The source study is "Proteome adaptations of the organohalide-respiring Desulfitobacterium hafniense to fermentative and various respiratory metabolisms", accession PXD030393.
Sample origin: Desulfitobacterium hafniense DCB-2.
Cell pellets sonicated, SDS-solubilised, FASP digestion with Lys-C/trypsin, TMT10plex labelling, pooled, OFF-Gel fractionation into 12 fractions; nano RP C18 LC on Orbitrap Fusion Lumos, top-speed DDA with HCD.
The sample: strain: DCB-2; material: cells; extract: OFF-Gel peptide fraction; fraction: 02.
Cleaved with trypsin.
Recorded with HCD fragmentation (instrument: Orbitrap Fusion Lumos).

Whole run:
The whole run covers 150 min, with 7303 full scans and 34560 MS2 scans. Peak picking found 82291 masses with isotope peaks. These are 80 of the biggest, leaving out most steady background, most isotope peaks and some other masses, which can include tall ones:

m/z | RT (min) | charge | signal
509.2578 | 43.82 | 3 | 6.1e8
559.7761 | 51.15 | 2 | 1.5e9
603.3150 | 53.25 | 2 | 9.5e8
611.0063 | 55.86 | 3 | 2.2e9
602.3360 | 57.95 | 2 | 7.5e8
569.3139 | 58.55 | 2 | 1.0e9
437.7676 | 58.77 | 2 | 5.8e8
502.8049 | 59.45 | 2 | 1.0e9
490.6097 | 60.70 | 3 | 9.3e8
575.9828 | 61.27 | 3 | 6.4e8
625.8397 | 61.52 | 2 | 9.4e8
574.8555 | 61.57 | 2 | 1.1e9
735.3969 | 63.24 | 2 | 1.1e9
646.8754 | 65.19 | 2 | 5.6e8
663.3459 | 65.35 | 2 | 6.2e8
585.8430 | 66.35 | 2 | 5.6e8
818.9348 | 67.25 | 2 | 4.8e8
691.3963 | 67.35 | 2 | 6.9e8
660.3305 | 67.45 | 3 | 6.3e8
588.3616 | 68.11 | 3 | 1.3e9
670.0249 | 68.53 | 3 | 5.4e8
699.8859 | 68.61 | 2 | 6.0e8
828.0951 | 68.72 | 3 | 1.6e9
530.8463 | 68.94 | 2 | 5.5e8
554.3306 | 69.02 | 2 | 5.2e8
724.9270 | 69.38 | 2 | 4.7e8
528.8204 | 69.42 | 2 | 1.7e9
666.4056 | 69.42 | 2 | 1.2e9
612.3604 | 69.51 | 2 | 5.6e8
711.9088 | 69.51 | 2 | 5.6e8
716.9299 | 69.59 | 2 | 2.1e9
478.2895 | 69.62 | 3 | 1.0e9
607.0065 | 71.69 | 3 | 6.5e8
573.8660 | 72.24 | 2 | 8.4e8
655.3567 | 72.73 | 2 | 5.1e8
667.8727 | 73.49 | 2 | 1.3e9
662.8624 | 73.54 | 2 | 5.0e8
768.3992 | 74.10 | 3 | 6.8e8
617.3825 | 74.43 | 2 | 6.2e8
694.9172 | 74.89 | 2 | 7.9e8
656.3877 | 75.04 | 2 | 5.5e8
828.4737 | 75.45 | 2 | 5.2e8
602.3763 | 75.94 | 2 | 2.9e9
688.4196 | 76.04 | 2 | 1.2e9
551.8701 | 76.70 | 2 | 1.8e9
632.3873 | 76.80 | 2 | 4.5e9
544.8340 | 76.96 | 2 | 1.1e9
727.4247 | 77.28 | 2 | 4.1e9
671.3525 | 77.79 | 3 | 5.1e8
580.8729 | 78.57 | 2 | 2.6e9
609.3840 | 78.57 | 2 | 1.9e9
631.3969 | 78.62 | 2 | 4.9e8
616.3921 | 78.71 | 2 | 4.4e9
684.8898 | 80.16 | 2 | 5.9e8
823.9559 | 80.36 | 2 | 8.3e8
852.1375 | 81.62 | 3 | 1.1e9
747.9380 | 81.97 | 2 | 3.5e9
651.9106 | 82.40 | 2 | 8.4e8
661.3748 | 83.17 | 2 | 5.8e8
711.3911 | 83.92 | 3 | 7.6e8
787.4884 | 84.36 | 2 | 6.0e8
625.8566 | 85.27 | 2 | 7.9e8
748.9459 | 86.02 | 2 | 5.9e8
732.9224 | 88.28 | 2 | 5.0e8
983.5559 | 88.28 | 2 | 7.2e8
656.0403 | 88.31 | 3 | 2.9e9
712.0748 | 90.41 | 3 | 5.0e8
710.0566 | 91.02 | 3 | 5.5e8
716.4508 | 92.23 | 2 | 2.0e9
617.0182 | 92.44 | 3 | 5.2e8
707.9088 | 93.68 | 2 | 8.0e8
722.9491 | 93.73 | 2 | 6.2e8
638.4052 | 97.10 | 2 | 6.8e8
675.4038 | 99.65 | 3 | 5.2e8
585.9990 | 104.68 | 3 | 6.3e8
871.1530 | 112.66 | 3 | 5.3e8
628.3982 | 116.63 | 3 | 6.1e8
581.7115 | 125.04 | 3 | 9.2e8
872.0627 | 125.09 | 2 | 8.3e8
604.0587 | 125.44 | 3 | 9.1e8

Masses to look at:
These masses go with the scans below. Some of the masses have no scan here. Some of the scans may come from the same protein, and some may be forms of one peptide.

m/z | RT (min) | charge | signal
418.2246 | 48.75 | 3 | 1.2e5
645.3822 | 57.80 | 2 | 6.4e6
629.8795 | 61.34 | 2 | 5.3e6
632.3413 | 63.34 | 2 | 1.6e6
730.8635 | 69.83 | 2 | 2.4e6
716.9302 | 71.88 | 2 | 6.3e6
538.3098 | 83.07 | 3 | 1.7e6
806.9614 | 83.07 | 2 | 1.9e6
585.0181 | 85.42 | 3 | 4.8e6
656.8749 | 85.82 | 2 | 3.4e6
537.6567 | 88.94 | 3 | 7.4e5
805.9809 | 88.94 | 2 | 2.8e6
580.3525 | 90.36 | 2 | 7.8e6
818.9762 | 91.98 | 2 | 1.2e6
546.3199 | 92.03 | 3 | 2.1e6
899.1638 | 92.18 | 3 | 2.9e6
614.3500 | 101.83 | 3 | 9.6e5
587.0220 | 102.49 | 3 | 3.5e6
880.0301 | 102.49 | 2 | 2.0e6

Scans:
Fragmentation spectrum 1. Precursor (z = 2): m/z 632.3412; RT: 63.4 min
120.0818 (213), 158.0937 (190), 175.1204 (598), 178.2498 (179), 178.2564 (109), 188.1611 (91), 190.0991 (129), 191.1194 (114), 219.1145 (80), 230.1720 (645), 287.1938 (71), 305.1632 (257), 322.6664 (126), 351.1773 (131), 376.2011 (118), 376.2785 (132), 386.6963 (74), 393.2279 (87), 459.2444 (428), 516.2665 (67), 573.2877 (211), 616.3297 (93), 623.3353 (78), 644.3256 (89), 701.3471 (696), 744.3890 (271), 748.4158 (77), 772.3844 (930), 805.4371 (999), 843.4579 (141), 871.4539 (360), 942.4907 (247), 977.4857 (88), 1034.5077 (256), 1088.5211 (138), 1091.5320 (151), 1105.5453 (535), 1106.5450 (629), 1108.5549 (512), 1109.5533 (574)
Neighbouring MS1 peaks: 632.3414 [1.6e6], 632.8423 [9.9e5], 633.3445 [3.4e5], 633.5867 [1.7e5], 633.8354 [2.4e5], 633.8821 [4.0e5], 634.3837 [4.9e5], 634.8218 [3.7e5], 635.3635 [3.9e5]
Fragment matches:
120.0818 immonium F
158.0937 y1-17
175.1204 y1
191.1194 internal AF-28
219.1145 internal AF
230.1720 intact tag
287.1938 b1
305.1632 y2-17
376.2011 y3-17
393.2279 y3
459.2444 b3
516.2665 b4
573.2877 b5
616.3297 a6
623.3353 p-18^2
644.3256 b6
701.3471 b7
744.3890 a8
748.4158 y8
772.3844 b8
805.4371 y9
843.4579 a9
871.4539 b9
942.4907 b10
977.4857 y11
Match: [TMT6plex]-GGDGGAGAVAFR
Estimated confidence: firm
Protein: GTPase Obg (obg, B8FUR9)

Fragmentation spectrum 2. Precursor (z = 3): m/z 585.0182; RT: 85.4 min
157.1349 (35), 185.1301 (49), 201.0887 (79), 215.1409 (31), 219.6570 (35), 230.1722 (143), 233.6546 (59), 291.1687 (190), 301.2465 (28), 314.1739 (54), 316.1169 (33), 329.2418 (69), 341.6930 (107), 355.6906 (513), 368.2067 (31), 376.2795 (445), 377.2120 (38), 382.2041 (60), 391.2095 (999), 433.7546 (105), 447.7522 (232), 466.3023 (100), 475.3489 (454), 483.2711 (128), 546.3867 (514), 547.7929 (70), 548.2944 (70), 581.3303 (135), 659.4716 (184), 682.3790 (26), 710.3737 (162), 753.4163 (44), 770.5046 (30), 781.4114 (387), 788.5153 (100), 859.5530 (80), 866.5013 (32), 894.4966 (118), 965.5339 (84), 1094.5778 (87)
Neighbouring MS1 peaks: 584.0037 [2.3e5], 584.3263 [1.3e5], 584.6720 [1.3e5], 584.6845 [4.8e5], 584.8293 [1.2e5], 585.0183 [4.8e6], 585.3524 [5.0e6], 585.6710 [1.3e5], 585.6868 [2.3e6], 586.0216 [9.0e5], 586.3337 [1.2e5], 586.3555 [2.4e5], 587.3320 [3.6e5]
Fragment matches:
157.1349 internal AL-28
185.1301 internal AL
201.0887 internal EA
230.1722 intact tag
233.6546 b2^2
291.1687 b3^2
301.2465 a1
314.1739 internal EAL
316.1169 internal DEA
329.2418 b1
355.6906 b4^2
376.2795 y1
382.2041 b5-18^2
391.2095 b5^2
447.7522 b6^2
466.3023 b2
475.3489 y2
483.2711 b7^2
546.3867 y3
547.7929 b8^2
548.2944 b8^2 iso1
581.3303 b3
659.4716 y4
682.3790 a4
710.3737 b4
753.4163 a5
770.5046 y5-18
781.4114 b5
788.5153 y5
859.5530 y6
866.5013 a6
894.4966 b6
965.5339 b7
1094.5778 b8
Match: [TMT6plex]-VHDEALAELAVK[TMT6plex]
Estimated confidence: firm
Protein: GCN5-related N-acetyltransferase (Dhaf_1688, B8FPS0)

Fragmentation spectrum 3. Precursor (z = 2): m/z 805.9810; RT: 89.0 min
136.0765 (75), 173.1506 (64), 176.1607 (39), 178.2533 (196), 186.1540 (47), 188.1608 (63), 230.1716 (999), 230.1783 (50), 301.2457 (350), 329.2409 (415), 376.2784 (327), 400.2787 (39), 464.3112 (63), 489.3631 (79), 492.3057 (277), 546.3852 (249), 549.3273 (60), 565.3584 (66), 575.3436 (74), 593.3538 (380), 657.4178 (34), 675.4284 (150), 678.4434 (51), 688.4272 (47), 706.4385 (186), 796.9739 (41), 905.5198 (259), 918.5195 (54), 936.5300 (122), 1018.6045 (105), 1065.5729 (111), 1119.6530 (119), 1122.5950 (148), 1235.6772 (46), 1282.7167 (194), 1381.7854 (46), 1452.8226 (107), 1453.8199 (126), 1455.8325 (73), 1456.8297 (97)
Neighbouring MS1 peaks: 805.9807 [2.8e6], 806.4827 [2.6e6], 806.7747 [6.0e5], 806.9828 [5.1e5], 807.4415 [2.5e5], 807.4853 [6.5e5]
Fragment matches:
136.0765 immonium Y
230.1716 intact tag
301.2457 a1
329.2409 b1
376.2784 y1
464.3112 a2
489.3631 y2
492.3057 b2
546.3852 y3
565.3584 a3
575.3436 b3-18
593.3538 b3
657.4178 y4-18
675.4284 y4
678.4434 a4
688.4272 b4-18
706.4385 b4
796.9739 p-18^2
905.5198 y6
918.5195 b6-18
936.5300 b6
1018.6045 y7
1065.5729 b7
1119.6530 y8
1122.5950 b8
1235.6772 b9
1282.7167 y9
Match: [TMT6plex]-VYTITEEGLK[TMT6plex]
Estimated confidence: firm
Protein: Transcriptional regulator, PadR-like family (Dhaf_0838, B8FX15)

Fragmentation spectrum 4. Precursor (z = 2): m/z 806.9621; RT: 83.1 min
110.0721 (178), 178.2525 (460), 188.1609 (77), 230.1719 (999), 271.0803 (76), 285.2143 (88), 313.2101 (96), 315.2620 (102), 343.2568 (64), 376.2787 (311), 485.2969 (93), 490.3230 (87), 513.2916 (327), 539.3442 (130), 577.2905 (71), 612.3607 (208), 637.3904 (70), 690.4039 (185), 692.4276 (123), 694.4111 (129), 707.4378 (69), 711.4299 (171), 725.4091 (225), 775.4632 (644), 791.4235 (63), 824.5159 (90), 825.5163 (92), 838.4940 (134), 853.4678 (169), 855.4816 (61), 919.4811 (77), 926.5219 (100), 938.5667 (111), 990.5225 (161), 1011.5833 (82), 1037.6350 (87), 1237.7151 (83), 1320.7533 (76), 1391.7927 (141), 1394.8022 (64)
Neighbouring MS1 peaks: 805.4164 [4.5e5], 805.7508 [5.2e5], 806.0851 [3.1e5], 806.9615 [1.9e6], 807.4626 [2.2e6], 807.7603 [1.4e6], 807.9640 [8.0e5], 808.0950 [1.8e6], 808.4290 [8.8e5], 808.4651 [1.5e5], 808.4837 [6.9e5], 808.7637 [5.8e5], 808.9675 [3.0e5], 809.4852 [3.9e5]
Fragment matches:
230.1719 intact tag
376.2787 y1
513.2916 b3-64
539.3442 y2
577.2905 b3
612.3607 b4-64
711.4299 b5-64
725.4091 y4
824.5159 b6-64
825.5163 b6-64 iso1
838.4940 y5
Match: [TMT6plex]-M[Oxidation]AEVVIGEYK[TMT6plex]
Estimated confidence: good
Protein: GCN5-related N-acetyltransferase (Dhaf_1688, B8FPS0)

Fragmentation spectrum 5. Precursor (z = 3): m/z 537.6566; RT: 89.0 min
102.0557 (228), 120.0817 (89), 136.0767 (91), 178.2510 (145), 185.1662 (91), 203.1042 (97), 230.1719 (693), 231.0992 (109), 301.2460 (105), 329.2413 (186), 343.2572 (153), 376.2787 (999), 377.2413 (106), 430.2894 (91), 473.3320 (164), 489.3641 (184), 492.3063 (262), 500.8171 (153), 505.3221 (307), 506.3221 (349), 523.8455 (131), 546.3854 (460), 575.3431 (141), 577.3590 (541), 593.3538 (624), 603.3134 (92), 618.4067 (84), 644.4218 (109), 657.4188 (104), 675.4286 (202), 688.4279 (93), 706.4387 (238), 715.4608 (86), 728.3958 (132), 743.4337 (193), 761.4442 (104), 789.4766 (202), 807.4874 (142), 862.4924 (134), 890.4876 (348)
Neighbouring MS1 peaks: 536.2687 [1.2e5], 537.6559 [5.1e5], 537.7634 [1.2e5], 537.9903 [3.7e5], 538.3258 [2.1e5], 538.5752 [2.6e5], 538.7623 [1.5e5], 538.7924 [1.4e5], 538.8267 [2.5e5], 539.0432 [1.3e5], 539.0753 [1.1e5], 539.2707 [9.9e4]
The same neutral mass as scan 3, at another charge and at about the same time. Recurring here: scan 3's b1, b2, b3, b4, y1, y2, y3 and y4.
Fragment matches:
102.0557 immonium E
136.0767 immonium Y
203.1042 internal TE-28
230.1719 intact tag
231.0992 internal TE
301.2460 a1
329.2413 b1
376.2787 y1
489.3641 y2
492.3063 b2
546.3854 y3
575.3431 b3-18
593.3538 b3
657.4188 y4-18
675.4286 y4
688.4279 b4-18
706.4387 b4
789.4766 b5-18
807.4874 b5
Match: [TMT6plex]-VYTITEEGLK[TMT6plex]
Estimated confidence: firm
Protein: Transcriptional regulator, PadR-like family (Dhaf_0838, B8FX15)

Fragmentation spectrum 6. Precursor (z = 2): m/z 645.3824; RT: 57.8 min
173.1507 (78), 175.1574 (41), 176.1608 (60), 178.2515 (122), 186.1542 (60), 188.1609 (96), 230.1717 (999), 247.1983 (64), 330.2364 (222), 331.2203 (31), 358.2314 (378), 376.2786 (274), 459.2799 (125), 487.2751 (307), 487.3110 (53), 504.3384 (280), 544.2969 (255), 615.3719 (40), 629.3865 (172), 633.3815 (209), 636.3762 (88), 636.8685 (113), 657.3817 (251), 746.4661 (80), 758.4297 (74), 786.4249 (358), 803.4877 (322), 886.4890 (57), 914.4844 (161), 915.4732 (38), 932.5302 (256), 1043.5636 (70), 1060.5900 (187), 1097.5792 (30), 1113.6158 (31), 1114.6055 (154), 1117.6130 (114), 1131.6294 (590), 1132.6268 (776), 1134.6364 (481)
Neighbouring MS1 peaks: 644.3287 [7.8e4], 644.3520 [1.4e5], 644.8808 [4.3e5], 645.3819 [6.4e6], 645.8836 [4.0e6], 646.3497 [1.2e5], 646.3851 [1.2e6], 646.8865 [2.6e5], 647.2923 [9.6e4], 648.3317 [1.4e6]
Fragment matches:
230.1717 intact tag
330.2364 a1
358.2314 b1
376.2786 y1
459.2799 a2
487.2751 b2
487.3110 y2-17
504.3384 y2
544.2969 b3
615.3719 y3-18
629.3865 a4
633.3815 y3
636.3762 p-18^2
636.8685 p-17^2
657.3817 b4
746.4661 y4
758.4297 a5
786.4249 b5
803.4877 y5
886.4890 a6
914.4844 b6
932.5302 y6
Match: [TMT6plex]-QEGLEQK[TMT6plex]
Estimated confidence: firm
Protein: Uncharacterized protein (Dhaf_4881, B8G0D9)

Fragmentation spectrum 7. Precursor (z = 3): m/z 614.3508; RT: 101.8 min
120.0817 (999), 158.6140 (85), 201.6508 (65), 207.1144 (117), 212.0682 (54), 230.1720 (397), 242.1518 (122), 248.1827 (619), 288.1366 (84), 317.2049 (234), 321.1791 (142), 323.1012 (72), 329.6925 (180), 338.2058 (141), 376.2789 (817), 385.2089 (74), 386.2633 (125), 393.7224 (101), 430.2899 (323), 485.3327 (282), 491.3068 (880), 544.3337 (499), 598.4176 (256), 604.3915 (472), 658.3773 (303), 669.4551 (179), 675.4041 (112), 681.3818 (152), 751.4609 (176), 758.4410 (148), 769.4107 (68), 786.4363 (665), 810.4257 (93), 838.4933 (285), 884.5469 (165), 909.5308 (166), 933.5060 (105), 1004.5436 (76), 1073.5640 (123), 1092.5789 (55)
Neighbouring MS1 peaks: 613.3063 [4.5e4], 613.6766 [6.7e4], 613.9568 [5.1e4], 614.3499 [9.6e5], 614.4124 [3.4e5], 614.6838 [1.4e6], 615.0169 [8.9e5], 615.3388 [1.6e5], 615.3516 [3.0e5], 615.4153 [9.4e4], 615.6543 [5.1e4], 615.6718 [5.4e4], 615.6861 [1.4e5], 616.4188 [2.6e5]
Fragment matches:
120.0817 immonium F
230.1720 intact tag
376.2789 y1
386.2633 b2
485.3327 b3
491.3068 y2
598.4176 b4
669.4551 b5
681.3818 y3
769.4107 y12-17^2
810.4257 y4
884.5469 b8
Match: [TMT6plex]-GVVLATGGFEW[Trp->Kynurenin]DK[TMT6plex]
Estimated confidence: good
Protein: Fumarate reductase/succinate dehydrogenase flavoprotein domain protein (Dhaf_0777, B8FWV5)

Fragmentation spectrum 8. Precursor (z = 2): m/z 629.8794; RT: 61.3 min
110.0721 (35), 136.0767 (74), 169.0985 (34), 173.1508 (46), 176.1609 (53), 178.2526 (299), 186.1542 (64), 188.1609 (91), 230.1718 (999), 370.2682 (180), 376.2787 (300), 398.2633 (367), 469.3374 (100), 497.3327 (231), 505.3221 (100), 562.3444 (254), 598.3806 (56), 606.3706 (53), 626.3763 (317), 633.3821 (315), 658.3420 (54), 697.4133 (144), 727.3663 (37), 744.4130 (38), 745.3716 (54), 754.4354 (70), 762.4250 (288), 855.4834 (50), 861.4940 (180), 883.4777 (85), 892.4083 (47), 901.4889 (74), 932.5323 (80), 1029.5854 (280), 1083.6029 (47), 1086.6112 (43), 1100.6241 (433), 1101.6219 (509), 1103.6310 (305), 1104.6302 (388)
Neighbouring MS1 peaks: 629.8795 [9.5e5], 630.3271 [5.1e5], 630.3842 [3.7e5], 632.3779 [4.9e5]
Fragment matches:
230.1718 intact tag
370.2682 a2
376.2787 y1
398.2633 b2
469.3374 a3
497.3327 b3
505.3221 y2
562.3444 y3
598.3806 a4
626.3763 b4
633.3821 y4
697.4133 b5
744.4130 y5-18
754.4354 b6
762.4250 y5
855.4834 a7
861.4940 y6
883.4777 b7
932.5323 y7
Match: [TMT6plex]-PAVEAGEK[TMT6plex]
Estimated confidence: good

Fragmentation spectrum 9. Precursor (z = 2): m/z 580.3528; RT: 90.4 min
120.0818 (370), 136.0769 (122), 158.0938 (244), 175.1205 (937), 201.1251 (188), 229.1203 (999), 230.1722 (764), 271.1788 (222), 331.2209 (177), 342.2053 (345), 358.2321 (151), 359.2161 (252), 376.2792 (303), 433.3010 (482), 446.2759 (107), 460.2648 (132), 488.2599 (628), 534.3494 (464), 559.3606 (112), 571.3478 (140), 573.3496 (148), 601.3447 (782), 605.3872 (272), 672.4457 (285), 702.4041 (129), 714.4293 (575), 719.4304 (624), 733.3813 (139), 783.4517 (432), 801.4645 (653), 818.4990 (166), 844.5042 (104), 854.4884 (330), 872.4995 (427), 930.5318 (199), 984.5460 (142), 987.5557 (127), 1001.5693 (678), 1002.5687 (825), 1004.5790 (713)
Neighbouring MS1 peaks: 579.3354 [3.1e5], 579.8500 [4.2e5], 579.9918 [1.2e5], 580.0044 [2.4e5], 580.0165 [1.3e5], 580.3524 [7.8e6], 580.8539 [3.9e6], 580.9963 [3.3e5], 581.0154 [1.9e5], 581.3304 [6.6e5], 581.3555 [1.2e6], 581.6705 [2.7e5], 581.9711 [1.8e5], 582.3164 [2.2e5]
Fragment matches:
158.0938 y1-17
175.1205 y1
201.1251 internal LS
230.1722 intact tag
271.1788 y2-17
331.2209 a1
359.2161 b1
446.2759 y4
460.2648 a2
488.2599 b2
559.3606 y5
571.3478 p-18^2
573.3496 a3
601.3447 b3
672.4457 y6
714.4293 b4
783.4517 b5-18
801.4645 b5
844.5042 a6
854.4884 b6-18
872.4995 b6
Match: [TMT6plex]-EELLSALR
Estimated confidence: firm
Protein: PEP-utilising protein mobile region (Dhaf_4241, B8FUH8)

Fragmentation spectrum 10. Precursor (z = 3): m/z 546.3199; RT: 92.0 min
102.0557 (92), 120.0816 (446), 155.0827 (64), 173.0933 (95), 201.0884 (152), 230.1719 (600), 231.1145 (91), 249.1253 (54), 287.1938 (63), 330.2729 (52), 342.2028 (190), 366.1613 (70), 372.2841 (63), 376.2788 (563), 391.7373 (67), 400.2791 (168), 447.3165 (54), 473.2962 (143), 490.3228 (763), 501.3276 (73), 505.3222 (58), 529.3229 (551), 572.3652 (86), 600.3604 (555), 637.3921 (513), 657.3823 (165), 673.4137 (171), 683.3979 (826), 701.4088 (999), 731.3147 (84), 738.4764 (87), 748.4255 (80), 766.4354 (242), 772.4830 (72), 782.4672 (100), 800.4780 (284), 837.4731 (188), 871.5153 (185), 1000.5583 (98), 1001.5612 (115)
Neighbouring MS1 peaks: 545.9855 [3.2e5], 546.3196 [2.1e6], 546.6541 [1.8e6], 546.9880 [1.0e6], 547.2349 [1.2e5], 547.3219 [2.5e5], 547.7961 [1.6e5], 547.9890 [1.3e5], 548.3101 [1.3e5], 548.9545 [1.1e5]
Fragment matches:
102.0557 immonium E
120.0816 immonium F
155.0827 internal AT-18
173.0933 internal AT
201.0884 internal EA
230.1719 intact tag
287.1938 b1
372.2841 a2
376.2788 y1
400.2791 b2
473.2962 y2-17
490.3228 y2
501.3276 a3
529.3229 b3
572.3652 a4
600.3604 b4
637.3921 y3
673.4137 a5
683.3979 b5-18
701.4088 b5
748.4255 y4-18
766.4354 y4
772.4830 a6
782.4672 b6-18
800.4780 b6
837.4731 y5
871.5153 b7
1000.5583 b8
1001.5612 b8 iso1
Match: [TMT6plex]-GLEATVAEFNK[TMT6plex]
Estimated confidence: firm
Protein: Fumarate reductase/succinate dehydrogenase flavoprotein domain protein (Dhaf_0777, B8FWV5)

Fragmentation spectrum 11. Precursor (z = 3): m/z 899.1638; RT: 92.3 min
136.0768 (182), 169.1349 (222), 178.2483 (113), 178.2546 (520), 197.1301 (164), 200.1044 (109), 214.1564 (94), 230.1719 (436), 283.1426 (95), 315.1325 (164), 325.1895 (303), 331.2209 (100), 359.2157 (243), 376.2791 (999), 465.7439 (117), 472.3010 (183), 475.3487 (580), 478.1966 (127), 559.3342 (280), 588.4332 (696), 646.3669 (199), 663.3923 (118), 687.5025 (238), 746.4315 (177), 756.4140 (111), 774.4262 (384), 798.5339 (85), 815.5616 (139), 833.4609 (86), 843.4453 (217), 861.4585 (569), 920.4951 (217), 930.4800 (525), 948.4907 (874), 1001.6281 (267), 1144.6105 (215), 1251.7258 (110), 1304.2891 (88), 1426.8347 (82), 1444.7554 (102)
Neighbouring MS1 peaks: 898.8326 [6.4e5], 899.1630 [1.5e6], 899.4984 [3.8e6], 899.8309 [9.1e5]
Fragment matches:
136.0768 immonium Y
169.1349 internal PV-28
197.1301 internal PV
200.1044 internal QA
230.1719 intact tag
315.1325 internal GEQ
325.1895 internal PVQ
331.2209 a1
359.2157 b1
376.2791 y1
472.3010 b2
475.3487 y2
478.1966 internal YGEQ
559.3342 b3
588.4332 y3
646.3669 b4
687.5025 y4
746.4315 a5
756.4140 b5-18
774.4262 b5
798.5339 y5-17
815.5616 y5
833.4609 a6
843.4453 b6-18
861.4585 b6
920.4951 a7
930.4800 b7-18
948.4907 b7
1001.6281 y7
1144.6105 b9
1251.7258 y9
1444.7554 b12
Match: [TMT6plex]-ELSSQSSPVQATSYGEQVLVK[TMT6plex]
Estimated confidence: firm
Protein: Tetratricopeptide repeat protein (Dhaf_3013, B8FYW3)

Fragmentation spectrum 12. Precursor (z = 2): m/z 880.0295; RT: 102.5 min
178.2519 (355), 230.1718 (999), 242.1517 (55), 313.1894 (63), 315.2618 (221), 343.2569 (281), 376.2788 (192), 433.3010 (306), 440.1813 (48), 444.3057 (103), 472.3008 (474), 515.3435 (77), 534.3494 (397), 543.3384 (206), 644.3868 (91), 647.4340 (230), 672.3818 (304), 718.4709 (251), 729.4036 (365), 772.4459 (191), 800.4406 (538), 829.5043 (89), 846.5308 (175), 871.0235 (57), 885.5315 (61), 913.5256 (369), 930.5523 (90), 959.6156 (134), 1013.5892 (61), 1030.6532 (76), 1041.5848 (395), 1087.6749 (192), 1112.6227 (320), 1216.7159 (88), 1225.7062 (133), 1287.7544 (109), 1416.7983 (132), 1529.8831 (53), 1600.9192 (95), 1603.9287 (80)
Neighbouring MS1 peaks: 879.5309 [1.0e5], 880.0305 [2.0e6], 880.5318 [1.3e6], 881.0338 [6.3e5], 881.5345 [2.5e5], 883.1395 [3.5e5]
Fragment matches:
230.1718 intact tag
242.1517 internal LQ
313.1894 internal ALQ
315.2618 a1
343.2569 b1
376.2788 y1
433.3010 y2
444.3057 a2
472.3008 b2
515.3435 a3
534.3494 y3
543.3384 b3
644.3868 y11^2
647.4340 y4
672.3818 b4
718.4709 y5
729.4036 b5
772.4459 a6
800.4406 b6
829.5043 y6-17
846.5308 y6
871.0235 p-18^2
885.5315 a7
913.5256 b7
959.6156 y7
1013.5892 a8
1030.6532 y8
1041.5848 b8
1087.6749 y9
1112.6227 b9
1216.7159 y10
1225.7062 b10
1287.7544 y11
1416.7983 y12
Match: [TMT6plex]-IEAEGALQAITGK[TMT6plex]
Estimated confidence: firm
Protein: Tetratricopeptide repeat protein (Dhaf_3013, B8FYW3)

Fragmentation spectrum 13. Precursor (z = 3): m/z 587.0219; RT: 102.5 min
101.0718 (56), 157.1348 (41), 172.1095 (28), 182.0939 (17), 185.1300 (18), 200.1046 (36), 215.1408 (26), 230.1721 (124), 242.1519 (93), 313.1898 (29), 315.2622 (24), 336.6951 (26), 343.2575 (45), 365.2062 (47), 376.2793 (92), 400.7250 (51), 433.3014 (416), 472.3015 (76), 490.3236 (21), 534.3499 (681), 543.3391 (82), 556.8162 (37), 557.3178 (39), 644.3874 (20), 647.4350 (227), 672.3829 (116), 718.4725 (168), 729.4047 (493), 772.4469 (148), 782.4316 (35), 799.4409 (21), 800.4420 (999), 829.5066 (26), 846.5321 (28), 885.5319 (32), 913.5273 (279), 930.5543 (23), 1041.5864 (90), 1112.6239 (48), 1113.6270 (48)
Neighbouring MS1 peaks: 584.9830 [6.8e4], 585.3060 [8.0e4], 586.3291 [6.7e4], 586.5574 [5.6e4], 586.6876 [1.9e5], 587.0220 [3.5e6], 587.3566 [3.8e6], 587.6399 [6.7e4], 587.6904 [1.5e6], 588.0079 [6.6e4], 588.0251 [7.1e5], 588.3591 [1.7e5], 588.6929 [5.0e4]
The same neutral mass as scan 12, in a different charge state and at about the same time. Shared peaks include scan 12's b9, y1, y2, y3, y4, y5, y6 and y11^2.
Fragment matches:
101.0718 immonium Q
157.1348 internal AL-28
172.1095 internal QA-28
185.1300 internal AL
200.1046 internal QA
215.1408 internal IT
230.1721 intact tag
242.1519 internal LQ
313.1898 internal ALQ
315.2622 a1
343.2575 b1
376.2793 y1
433.3014 y2
472.3015 b2
534.3499 y3
543.3391 b3
644.3874 y11^2
647.4350 y4
672.3829 b4
718.4725 y5
729.4047 b5
772.4469 a6
782.4316 b6-18
800.4420 b6
829.5066 y6-17
846.5321 y6
885.5319 a7
913.5273 b7
1041.5864 b8
1112.6239 b9
1113.6270 b9 iso1
Match: [TMT6plex]-IEAEGALQAITGK[TMT6plex]
Estimated confidence: firm
Protein: Tetratricopeptide repeat protein (Dhaf_3013, B8FYW3)

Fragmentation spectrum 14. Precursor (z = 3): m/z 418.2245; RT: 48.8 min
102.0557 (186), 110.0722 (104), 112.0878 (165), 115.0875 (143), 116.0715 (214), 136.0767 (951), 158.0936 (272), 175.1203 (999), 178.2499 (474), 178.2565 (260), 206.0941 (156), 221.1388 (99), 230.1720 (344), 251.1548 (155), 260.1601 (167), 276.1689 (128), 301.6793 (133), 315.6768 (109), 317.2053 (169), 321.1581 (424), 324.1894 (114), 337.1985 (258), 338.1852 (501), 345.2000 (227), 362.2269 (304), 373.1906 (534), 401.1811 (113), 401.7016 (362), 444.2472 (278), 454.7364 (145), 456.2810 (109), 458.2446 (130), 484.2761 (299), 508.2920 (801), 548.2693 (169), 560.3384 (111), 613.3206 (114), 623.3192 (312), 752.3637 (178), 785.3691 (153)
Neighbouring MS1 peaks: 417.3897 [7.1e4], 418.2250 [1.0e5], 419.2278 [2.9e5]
Fragment matches:
102.0557 immonium E
112.0878 immonium R-17
136.0767 immonium Y
158.0936 y1-17
175.1203 y1
230.1720 intact tag
251.1548 b2^2
315.6768 b3^2
317.2053 a1
321.1581 y2-17
338.1852 y2
345.2000 b1
373.1906 b4^2
401.1811 internal RED
401.7016 b5^2
454.7364 y7^2
458.2446 b6^2
484.2761 b2-17
508.2920 y4
613.3206 b3-17
623.3192 y5
752.3637 y6
785.3691 b5-17
Match: [TMT6plex]-DREDGLYR
Estimated confidence: firm
Protein: GTPase Obg (obg, B8FUR9)

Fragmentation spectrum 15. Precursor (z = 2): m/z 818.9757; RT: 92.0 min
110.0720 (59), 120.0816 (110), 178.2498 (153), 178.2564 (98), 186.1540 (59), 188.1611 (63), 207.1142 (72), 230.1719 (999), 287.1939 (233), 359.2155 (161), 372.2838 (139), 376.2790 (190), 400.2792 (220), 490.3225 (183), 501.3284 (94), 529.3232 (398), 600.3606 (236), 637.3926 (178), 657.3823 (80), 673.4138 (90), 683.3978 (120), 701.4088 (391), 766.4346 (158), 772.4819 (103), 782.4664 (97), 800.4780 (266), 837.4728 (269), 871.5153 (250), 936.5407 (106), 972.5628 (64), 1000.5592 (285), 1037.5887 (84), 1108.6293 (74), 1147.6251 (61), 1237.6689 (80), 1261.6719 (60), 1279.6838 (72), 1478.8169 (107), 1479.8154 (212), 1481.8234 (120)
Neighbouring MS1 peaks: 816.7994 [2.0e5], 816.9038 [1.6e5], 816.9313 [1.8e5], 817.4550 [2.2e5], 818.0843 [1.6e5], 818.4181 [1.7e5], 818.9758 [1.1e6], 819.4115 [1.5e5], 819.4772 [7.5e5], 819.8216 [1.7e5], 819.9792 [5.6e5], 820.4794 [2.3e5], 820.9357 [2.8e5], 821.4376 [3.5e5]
Same neutral mass as scan 10, at another charge and at about the same time. The peaks in common include that scan's b6, b7, b8, y1, y2, y3, y4 and y5.
Fragment matches:
120.0816 immonium F
230.1719 intact tag
287.1939 b1
372.2838 a2
376.2790 y1
400.2792 b2
490.3225 y2
501.3284 a3
529.3232 b3
600.3606 b4
637.3926 y3
673.4138 a5
683.3978 b5-18
701.4088 b5
766.4346 y4
772.4819 a6
782.4664 b6-18
800.4780 b6
837.4728 y5
871.5153 b7
936.5407 y6
972.5628 a8
1000.5592 b8
1037.5887 y7
1108.6293 y8
1147.6251 b9
1237.6689 y9
1261.6719 b10
Match: [TMT6plex]-GLEATVAEFNK[TMT6plex]
Estimated confidence: firm
Protein: Fumarate reductase/succinate dehydrogenase flavoprotein domain protein (Dhaf_0777, B8FWV5)

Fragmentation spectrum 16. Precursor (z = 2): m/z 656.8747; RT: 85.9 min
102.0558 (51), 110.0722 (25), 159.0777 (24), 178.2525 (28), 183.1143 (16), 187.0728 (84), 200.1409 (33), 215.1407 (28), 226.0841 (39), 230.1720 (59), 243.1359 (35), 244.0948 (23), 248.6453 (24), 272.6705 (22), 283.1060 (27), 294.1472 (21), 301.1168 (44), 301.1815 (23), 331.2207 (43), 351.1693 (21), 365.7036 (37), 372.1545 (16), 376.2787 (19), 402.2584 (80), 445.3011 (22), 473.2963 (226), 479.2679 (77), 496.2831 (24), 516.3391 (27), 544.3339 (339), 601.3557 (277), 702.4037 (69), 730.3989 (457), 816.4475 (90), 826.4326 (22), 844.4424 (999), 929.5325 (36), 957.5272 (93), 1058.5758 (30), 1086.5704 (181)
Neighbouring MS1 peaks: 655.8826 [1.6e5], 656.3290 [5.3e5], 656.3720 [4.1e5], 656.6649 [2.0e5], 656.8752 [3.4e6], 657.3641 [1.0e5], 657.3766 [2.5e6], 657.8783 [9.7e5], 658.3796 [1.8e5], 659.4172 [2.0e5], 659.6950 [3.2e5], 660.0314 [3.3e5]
Fragment matches: no ion series assigned
Match: unassigned

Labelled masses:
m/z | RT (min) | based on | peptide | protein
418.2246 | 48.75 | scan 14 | [TMT6plex]-DREDGLYR | obg
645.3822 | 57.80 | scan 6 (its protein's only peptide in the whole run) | [TMT6plex]-QEGLEQK[TMT6plex] | Uncharacterized protein (B8G0D9) (rests on one peptide)
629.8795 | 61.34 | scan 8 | [TMT6plex]-PAVEAGEK[TMT6plex] | -
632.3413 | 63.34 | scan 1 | [TMT6plex]-GGDGGAGAVAFR | obg
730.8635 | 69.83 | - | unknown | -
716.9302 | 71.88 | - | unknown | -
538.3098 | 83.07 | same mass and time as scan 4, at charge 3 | [TMT6plex]-M[Oxidation]AEVVIGEYK[TMT6plex] | GCN5-related N-acetyltransferase (B8FPS0)
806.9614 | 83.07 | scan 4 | [TMT6plex]-M[Oxidation]AEVVIGEYK[TMT6plex] | GCN5-related N-acetyltransferase (B8FPS0)
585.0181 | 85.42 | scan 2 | [TMT6plex]-VHDEALAELAVK[TMT6plex] | GCN5-related N-acetyltransferase (B8FPS0)
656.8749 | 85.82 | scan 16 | unknown | -
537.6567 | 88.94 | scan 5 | [TMT6plex]-VYTITEEGLK[TMT6plex] | Transcriptional regulator, PadR-like family (B8FX15)
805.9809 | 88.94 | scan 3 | [TMT6plex]-VYTITEEGLK[TMT6plex] | Transcriptional regulator, PadR-like family (B8FX15)
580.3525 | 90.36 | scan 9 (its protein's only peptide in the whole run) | [TMT6plex]-EELLSALR | PEP-utilising protein mobile region (B8FUH8) (rests on one peptide)
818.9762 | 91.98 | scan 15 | [TMT6plex]-GLEATVAEFNK[TMT6plex] | Fumarate reductase/succinate dehydrogenase flavoprotein domain protein (B8FWV5)
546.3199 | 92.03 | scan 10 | [TMT6plex]-GLEATVAEFNK[TMT6plex] | Fumarate reductase/succinate dehydrogenase flavoprotein domain protein (B8FWV5)
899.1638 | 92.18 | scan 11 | [TMT6plex]-ELSSQSSPVQATSYGEQVLVK[TMT6plex] | Tetratricopeptide repeat protein (B8FYW3)
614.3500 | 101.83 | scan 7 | [TMT6plex]-GVVLATGGFEW[Trp->Kynurenin]DK[TMT6plex] | Fumarate reductase/succinate dehydrogenase flavoprotein domain protein (B8FWV5)
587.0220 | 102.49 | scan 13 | [TMT6plex]-IEAEGALQAITGK[TMT6plex] | Tetratricopeptide repeat protein (B8FYW3)
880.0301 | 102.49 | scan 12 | [TMT6plex]-IEAEGALQAITGK[TMT6plex] | Tetratricopeptide repeat protein (B8FYW3)

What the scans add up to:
- Scans 1 and 14: 2 peptides of GTPase Obg (obg, B8FUR9). These scans cover residues 12-23 and 381-388 of its 424 residues.
- Scans 2 and 4: 2 peptides of GCN5-related N-acetyltransferase (Dhaf_1688, B8FPS0). These scans cover residues 54-63 and 152-163 of its 166 residues.
- Scans 7, 10 and 15: 2 peptides of Fumarate reductase/succinate dehydrogenase flavoprotein domain protein (Dhaf_0777, B8FWV5). These scans cover residues 240-252 and 431-441 of its 566 residues.
- Scans 11, 12 and 13: 2 peptides of Tetratricopeptide repeat protein (Dhaf_3013, B8FYW3). These scans cover residues 228-248 and 327-339 of its 340 residues.